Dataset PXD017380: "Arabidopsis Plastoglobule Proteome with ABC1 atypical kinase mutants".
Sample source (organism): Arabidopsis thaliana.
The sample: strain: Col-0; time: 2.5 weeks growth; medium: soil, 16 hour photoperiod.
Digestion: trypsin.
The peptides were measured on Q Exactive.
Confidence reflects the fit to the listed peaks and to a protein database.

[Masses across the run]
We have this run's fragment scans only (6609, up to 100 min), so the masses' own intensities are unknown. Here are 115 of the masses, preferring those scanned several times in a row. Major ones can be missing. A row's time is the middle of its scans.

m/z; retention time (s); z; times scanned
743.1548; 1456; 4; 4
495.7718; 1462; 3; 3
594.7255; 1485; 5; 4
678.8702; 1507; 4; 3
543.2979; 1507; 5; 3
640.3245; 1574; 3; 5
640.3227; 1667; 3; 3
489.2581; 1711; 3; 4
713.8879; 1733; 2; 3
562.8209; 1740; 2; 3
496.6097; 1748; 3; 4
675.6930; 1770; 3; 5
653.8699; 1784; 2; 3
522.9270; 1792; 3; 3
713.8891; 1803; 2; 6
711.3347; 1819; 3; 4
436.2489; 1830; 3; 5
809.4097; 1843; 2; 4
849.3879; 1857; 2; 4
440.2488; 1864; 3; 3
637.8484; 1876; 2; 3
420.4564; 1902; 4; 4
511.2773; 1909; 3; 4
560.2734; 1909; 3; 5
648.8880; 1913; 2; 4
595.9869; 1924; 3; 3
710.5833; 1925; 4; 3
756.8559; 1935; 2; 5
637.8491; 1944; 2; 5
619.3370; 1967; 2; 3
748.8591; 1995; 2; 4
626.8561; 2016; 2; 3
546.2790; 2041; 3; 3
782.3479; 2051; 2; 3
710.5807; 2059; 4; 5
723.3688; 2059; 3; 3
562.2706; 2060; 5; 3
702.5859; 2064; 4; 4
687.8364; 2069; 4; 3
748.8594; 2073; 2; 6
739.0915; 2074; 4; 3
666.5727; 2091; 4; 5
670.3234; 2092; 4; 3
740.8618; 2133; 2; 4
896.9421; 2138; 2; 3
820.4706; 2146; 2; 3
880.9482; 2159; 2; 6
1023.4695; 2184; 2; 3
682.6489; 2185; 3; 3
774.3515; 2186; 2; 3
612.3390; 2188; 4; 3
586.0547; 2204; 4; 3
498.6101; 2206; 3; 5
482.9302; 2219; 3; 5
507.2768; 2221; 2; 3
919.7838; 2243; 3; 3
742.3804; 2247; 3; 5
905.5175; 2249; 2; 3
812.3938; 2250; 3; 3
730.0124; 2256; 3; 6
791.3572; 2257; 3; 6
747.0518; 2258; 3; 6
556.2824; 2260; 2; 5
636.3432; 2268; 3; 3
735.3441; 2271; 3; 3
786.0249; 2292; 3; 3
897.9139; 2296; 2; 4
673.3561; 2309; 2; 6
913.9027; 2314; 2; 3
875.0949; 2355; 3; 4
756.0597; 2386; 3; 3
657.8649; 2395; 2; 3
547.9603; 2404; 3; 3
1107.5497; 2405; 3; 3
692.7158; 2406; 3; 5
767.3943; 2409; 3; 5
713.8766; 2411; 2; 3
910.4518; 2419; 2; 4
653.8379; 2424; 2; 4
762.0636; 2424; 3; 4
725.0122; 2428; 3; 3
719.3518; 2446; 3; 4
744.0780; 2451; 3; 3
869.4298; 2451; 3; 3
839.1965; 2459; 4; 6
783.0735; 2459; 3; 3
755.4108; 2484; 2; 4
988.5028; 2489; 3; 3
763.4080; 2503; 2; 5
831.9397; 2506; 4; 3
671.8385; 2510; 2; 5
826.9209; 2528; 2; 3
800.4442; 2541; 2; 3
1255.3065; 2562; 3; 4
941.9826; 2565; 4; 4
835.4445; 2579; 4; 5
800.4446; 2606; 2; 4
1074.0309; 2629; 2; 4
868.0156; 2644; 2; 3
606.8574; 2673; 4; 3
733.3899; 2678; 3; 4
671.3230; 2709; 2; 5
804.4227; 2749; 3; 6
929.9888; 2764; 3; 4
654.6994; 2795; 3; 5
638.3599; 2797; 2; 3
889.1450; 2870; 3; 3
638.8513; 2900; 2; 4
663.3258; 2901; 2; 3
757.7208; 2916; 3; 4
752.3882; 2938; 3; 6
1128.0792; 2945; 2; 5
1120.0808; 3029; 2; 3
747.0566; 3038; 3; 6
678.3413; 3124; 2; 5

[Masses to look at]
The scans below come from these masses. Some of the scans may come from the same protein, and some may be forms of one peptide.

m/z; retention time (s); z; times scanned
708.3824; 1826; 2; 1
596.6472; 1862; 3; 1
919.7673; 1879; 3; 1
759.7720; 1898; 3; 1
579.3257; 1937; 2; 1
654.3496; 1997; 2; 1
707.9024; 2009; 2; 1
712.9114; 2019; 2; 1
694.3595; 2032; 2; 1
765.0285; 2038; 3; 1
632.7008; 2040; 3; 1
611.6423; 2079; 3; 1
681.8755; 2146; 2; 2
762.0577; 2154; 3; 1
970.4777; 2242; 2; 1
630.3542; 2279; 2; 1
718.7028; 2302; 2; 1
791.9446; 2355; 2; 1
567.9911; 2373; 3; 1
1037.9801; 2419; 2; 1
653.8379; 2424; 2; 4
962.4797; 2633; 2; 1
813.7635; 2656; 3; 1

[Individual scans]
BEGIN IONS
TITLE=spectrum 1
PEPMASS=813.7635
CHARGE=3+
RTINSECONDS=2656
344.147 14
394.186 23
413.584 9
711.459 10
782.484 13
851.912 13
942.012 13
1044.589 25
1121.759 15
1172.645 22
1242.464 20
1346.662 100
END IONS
Ranked matches:
1. M[+15.9949]FVYPVIVKPDEDIEVFLNR, probability 0.60
Fragment ions: 1346.662 -> y11+ | 942.012 -> y16++ | 394.186 -> b3+ | 1172.645 -> b10-H2O+

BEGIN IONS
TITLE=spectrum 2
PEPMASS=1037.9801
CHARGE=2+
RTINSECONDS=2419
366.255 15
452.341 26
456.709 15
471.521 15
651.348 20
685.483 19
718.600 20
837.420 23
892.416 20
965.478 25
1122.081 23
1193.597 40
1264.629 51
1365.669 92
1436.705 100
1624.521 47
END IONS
Ranked matches:
1. AM[+15.9949]ASDFATAEVQGEFSELR, probability 0.90
Fragment ions: 651.348 -> y5+ | 837.420 -> y7+ | 965.478 -> y8+ | 1193.597 -> y10+ | 1264.629 -> y11+ | 1365.669 -> y12+ | 1436.705 -> y13+

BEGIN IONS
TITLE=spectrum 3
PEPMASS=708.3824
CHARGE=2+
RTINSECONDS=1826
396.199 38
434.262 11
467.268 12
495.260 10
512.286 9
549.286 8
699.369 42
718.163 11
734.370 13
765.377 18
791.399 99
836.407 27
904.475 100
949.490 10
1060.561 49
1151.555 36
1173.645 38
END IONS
Ranked matches:
1. QNLGVIGGQDVTSK, probability 0.99
Fragment ions: 434.262 -> y4+ | 549.286 -> y5+ | 734.370 -> y7+ | 791.399 -> y8+ | 396.199 -> y8++ | 904.475 -> y9+ | 1060.561 -> y11+ | 1173.645 -> y12+ | 512.286 -> b5+ | 495.260 -> b5-NH3+ | 699.369 -> precursor-H2O++

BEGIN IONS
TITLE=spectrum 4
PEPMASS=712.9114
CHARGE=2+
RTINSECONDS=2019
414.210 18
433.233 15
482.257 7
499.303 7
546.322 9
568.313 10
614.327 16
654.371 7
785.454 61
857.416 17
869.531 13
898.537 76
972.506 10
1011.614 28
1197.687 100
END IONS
Ranked matches:
1. VQGEILAPALTNAK, probability 0.90
Fragment ions: 433.233 -> y4+ | 546.322 -> y5+ | 785.454 -> y8+ | 898.537 -> y9+ | 1011.614 -> y10+ | 1197.687 -> y12+ | 654.371 -> y13-H2O++

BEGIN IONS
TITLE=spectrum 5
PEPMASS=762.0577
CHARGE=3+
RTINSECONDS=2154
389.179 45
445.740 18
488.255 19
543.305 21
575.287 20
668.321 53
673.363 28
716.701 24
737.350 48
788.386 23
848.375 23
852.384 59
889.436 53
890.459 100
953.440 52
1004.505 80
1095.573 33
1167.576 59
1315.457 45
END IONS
Ranked matches:
1. IYADKENGIITLTDSGIGM[+15.9949]TR, probability 0.90
Fragment ions: 737.350 -> y7+ | 852.384 -> y8+ | 953.440 -> y9+ | 1167.576 -> y11+ | 1004.505 -> b9+ | 575.287 -> y5-H2O+ | 673.363 -> y7-CH4SO+ | 788.386 -> y8-CH4SO+ | 889.436 -> y9-CH4SO+

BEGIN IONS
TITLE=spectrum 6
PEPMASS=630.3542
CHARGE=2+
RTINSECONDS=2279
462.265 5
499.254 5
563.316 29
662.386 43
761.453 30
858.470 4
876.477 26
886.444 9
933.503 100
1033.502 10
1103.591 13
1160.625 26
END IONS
Ranked matches:
1. VGGLGDVVTSLSR, probability 0.99
Fragment ions: 462.265 -> y4+ | 563.316 -> y5+ | 662.386 -> y6+ | 761.453 -> y7+ | 876.477 -> y8+ | 933.503 -> y9+ | 1103.591 -> y11+ | 1160.625 -> y12+ | 499.254 -> b6+ | 858.470 -> y8-H2O+

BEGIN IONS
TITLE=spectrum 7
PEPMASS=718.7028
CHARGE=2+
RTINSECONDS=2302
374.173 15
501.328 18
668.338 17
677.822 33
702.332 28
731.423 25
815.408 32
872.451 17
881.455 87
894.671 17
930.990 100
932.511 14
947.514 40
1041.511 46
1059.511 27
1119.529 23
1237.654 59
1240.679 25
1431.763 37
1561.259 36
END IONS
Ranked matches: no reliable match

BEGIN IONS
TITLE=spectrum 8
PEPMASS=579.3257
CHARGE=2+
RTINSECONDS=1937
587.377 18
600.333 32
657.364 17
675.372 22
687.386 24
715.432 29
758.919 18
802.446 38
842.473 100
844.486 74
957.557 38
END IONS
Ranked matches:
1. AEIEQVELVK, probability 0.90
Fragment ions: 587.377 -> y5+ | 715.432 -> y6+ | 844.486 -> y7+ | 957.557 -> y8+

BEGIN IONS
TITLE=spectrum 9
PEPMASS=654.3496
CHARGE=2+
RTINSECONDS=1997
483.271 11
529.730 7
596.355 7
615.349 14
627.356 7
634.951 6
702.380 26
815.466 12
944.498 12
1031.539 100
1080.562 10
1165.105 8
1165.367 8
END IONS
Ranked matches:
1. YISEISPTEIR, probability 0.99
Fragment ions: 615.349 -> y5+ | 702.380 -> y6+ | 815.466 -> y7+ | 1031.539 -> y9+

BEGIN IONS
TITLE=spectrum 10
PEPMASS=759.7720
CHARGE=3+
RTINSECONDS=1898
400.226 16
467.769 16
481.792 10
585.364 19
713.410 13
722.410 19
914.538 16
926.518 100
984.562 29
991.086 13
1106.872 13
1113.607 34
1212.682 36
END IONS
Ranked matches:
1. IPSKPISQTIVEASLQGKPQR, probability 0.90
Fragment ions: 400.226 -> y3+ | 713.410 -> y6+ | 984.562 -> y9+ | 1113.607 -> y10+ | 1212.682 -> y11+ | 926.518 -> y17++ | 467.769 -> b9-H2O++

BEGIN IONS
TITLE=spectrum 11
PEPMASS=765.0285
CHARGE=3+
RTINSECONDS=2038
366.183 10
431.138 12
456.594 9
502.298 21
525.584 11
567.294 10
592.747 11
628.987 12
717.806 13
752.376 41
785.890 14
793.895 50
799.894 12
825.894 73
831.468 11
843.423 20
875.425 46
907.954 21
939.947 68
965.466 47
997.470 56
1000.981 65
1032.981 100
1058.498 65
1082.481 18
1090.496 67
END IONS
Ranked matches:
1. LDADEVM[+15.9949]SGNREETLDLVDR, probability 0.90
Fragment ions: 502.298 -> y4+ | 831.468 -> y7+ | 752.376 -> y13++ | 825.894 -> y14++ | 875.425 -> y15++ | 939.947 -> y16++ | 997.470 -> y17++ | 1032.981 -> y18++ | 1090.496 -> y19++ | 793.895 -> y14-CH4SO++ | 843.423 -> y15-CH4SO++ | 907.954 -> y16-CH4SO++ | 965.466 -> y17-CH4SO++ | 1000.981 -> y18-CH4SO++ | 1058.498 -> y19-CH4SO++

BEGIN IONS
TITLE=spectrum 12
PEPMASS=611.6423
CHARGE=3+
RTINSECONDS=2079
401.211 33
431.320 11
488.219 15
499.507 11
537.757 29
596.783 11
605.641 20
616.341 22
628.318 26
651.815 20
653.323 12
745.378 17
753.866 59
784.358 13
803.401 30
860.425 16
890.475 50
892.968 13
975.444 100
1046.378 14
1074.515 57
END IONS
Ranked matches:
1. QVVGFDLVDDESKPER, probability 0.99
Fragment ions: 401.211 -> y3+ | 616.341 -> y5+ | 745.378 -> y6+ | 860.425 -> y7+ | 975.444 -> y8+ | 488.219 -> y8++ | 1074.515 -> y9+ | 537.757 -> y9++ | 651.815 -> y11++ | 753.866 -> y13++ | 803.401 -> y14++ | 628.318 -> b6-H2O+ | 605.641 -> precursor-H2O+++

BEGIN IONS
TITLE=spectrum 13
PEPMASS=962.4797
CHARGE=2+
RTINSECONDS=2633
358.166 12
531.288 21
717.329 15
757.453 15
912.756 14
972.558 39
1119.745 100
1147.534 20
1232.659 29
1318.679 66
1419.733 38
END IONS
Ranked matches:
1. IDEFTSQMSQLLQVER, probability 0.90
Fragment ions: 531.288 -> y4+ | 757.453 -> y6+ | 972.558 -> y8+ | 1318.679 -> y11+ | 1419.733 -> y12+ | 358.166 -> b3+

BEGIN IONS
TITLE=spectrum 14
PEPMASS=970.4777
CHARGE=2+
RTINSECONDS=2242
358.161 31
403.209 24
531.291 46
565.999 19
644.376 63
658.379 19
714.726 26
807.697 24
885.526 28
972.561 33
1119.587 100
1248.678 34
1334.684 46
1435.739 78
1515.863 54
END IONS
Relative to scan 13, this peptide measures about 16.00 Da heavier. Shared peaks include scan 13's b3+, y4+ and y8+. Shifted by that mass: scan 13's y11+ to 1334.684, y12+ to 1435.739.
Ranked matches:
1. IDEFTSQM[+15.9949]SQLLQVER, probability 0.99
Fragment ions: 531.291 -> y4+ | 644.376 -> y5+ | 885.526 -> y7+ | 972.561 -> y8+ | 1119.587 -> y9+ | 1334.684 -> y11+ | 1435.739 -> y12+ | 358.161 -> b3+

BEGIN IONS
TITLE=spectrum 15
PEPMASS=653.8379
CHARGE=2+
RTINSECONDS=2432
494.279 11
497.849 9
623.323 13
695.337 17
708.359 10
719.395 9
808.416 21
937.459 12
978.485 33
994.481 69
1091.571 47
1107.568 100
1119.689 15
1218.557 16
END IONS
Ranked matches:
1. SAGLNRTGKSC[+57.0215]R, probability 0.75
Fragment ions: 708.359 -> y6+ | 978.485 -> y8+ | 1091.571 -> y9+

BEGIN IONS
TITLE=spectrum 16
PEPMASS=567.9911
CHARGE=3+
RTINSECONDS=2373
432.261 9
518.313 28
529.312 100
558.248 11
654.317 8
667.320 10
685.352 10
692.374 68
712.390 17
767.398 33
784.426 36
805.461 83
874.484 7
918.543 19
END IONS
Ranked matches:
1. LLNTENVILYPVSAR, probability 0.90
Fragment ions: 432.261 -> y4+ | 529.312 -> y5+ | 692.374 -> y6+ | 805.461 -> y7+ | 918.543 -> y8+ | 685.352 -> b6+ | 784.426 -> b7+ | 767.398 -> b7-NH3+

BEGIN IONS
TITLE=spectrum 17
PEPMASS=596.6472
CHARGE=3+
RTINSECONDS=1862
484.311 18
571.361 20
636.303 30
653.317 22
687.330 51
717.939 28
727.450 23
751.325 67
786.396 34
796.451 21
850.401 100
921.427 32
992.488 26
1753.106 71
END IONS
Ranked matches:
1. VLVTAPTNAAVDNM[+15.9949]VEK, probability 0.90
Fragment ions: 636.303 -> y5+ | 751.325 -> y6+ | 850.401 -> y7+ | 921.427 -> y8+ | 992.488 -> y9+ | 484.311 -> b5+ | 796.451 -> b8+ | 687.330 -> y6-CH4SO+ | 786.396 -> y7-CH4SO+

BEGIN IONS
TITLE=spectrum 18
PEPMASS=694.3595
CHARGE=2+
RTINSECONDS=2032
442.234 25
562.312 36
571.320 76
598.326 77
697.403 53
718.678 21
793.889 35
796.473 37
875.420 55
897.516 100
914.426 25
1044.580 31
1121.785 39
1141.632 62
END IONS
Ranked matches:
1. DMPFTVVGVHSAK, probability 0.99
Fragment ions: 442.234 -> y4+ | 598.326 -> y6+ | 697.403 -> y7+ | 796.473 -> y8+ | 897.516 -> y9+ | 1044.580 -> y10+ | 1141.632 -> y11+ | 571.320 -> y11++ | 562.312 -> y11-H2O++

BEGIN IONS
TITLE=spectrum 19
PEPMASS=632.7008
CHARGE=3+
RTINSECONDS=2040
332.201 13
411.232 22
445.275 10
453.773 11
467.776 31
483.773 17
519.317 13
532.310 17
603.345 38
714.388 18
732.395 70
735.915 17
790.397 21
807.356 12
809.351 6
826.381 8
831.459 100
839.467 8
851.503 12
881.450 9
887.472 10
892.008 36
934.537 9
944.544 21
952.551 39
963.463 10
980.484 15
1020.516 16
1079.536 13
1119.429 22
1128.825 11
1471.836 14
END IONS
Relative to scan 10, this peptide measures about 381.21 Da lighter. Shifted by that mass, divided by the ion's charge: that scan's y9+ to 603.345 (y6+ here), y10+ to 732.395 (y7+ here), y11+ to 831.459 (y8+ here), y17++ to 735.915 (y14++ here).
Ranked matches:
1. IPSKPISQTIVEASLQGK, probability 0.99
Fragment ions: 445.275 -> y4+ | 532.310 -> y5+ | 603.345 -> y6+ | 732.395 -> y7+ | 831.459 -> y8+ | 944.544 -> y9+ | 735.915 -> y14++ | 892.008 -> y17++ | 851.503 -> b8+ | 952.551 -> b9+ | 714.388 -> y7-H2O+ | 934.537 -> b9-H2O+ | 467.776 -> b9-H2O++

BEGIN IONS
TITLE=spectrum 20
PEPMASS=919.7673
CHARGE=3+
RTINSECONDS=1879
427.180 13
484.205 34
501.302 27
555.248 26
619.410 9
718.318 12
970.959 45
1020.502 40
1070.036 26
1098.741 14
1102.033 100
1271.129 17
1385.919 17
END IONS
Ranked matches:
1. [-17.0265]-QSLDGAYVVNNHETQNM[+15.9949]NELPEKK, probability 0.90
Fragment ions: 501.302 -> y4+ | 970.959 -> y16++ | 1020.502 -> y17++ | 1102.033 -> y18++ | 427.180 -> b4+ | 484.205 -> b5+ | 555.248 -> b6+ | 718.318 -> b7+ | 1070.036 -> y18-CH4SO++ | 1271.129 -> y22-H2O++

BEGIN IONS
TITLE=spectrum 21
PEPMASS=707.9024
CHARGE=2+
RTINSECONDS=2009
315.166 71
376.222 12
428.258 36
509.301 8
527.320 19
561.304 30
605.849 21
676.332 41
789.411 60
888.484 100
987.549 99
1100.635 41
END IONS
Ranked matches:
1. SVQIVVIDGGATAGK, probability 0.99
Fragment ions: 376.222 -> y4+ | 561.304 -> y7+ | 676.332 -> y8+ | 789.411 -> y9+ | 888.484 -> y10+ | 987.549 -> y11+ | 1100.635 -> y12+ | 315.166 -> b3+ | 428.258 -> b4+ | 527.320 -> b5+ | 605.849 -> y13-H2O++ | 509.301 -> b5-H2O+

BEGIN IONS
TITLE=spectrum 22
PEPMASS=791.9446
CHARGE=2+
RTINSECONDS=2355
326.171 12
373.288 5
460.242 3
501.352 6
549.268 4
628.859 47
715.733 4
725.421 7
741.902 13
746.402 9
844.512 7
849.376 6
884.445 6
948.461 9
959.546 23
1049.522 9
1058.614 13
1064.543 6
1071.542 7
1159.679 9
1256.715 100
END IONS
Ranked matches: unknown
Part of the spectrum fits: VPEPTVDETIQILK, 2+, precursor 791.44. Ions: 326.171 -> b3+ | 844.512 -> y7+ | 959.546 -> y8+ | 1058.614 -> y9+ | 1256.715 -> y11+

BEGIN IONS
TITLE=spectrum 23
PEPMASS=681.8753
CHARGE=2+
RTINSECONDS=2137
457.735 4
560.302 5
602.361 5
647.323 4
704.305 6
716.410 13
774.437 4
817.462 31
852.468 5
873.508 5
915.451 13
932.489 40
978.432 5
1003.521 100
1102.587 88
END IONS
Ranked matches:
1. LFVADTNNSLIR, probability 0.99
Fragment ions: 602.361 -> y5+ | 716.410 -> y6+ | 817.462 -> y7+ | 932.489 -> y8+ | 1003.521 -> y9+ | 1102.587 -> y10+ | 915.451 -> y8-NH3+ | 457.735 -> y8-H2O++

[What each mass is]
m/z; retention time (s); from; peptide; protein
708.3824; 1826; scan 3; QNLGVIGGQDVTSK; F13K23.5
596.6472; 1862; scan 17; VLVTAPTNAAVDNM[+15.9949]VEK; Helicase ATP-binding domain-containing protein (A0A5S9YAS0)
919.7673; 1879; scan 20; [-17.0265]-QSLDGAYVVNNHETQNM[+15.9949]NELPEKK; FZL
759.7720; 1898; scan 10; IPSKPISQTIVEASLQGKPQR; F13K23.5
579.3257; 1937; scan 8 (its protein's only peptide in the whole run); AEIEQVELVK; CFM3B (rests on one peptide)
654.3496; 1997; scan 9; YISEISPTEIR; At5g16150
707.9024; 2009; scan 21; SVQIVVIDGGATAGK; FZL
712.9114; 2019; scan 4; VQGEILAPALTNAK; FZL
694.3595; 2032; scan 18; DMPFTVVGVHSAK; SOQ1
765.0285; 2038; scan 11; LDADEVM[+15.9949]SGNREETLDLVDR; FZL
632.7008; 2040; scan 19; IPSKPISQTIVEASLQGK; F13K23.5
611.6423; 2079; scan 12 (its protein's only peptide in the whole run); QVVGFDLVDDESKPER; AMPD (rests on one peptide)
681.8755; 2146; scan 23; LFVADTNNSLIR; SOQ1
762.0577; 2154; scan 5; IYADKENGIITLTDSGIGM[+15.9949]TR; HSP90-6
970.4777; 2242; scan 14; IDEFTSQM[+15.9949]SQLLQVER; Helicase ATP-binding domain-containing protein (A0A5S9YAS0)
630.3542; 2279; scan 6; VGGLGDVVTSLSR; SS3
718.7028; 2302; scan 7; unassigned; -
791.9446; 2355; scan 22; unassigned; -
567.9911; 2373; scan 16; LLNTENVILYPVSAR; FZL
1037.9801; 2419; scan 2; AM[+15.9949]ASDFATAEVQGEFSELR; Helicase ATP-binding domain-containing protein (A0A5S9YAS0)
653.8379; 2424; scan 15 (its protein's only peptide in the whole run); SAGLNRTGKSC[+57.0215]R (uncertain); MYB112, if the peptide is right (rests on one peptide)
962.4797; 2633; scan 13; IDEFTSQMSQLLQVER; Helicase ATP-binding domain-containing protein (A0A5S9YAS0)
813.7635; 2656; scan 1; M[+15.9949]FVYPVIVKPDEDIEVFLNR (uncertain); SS3, if the peptide is right

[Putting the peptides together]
- Scans 2, 13, 14 and 17: 3 peptides of Helicase ATP-binding domain-containing protein (C24_LOCUS23628, A0A5S9YAS0). These scans cover residues 133-151, 264-279 and 534-550 of its 961 residues.
- Scans 3, 10 and 19: 3 peptides of F13K23.5 protein (F13K23.5, Q9LPW9). These scans cover residues 350-370 and 480-493 of its 775 residues.
- Scans 4, 11, 16, 20 and 21: 5 peptides of Probable transmembrane GTPase FZO-like, chloroplastic (FZL, Q1KPV0). These scans cover residues 85-104, 109-123, 273-296, 509-523 and 684-697 of its 912 residues.
- Scans 18 and 23: 2 peptides of Protein SUPPRESSOR OF QUENCHING 1, chloroplastic (SOQ1, Q8VZ10). These scans cover residues 450-462 and 871-882 of its 1055 residues.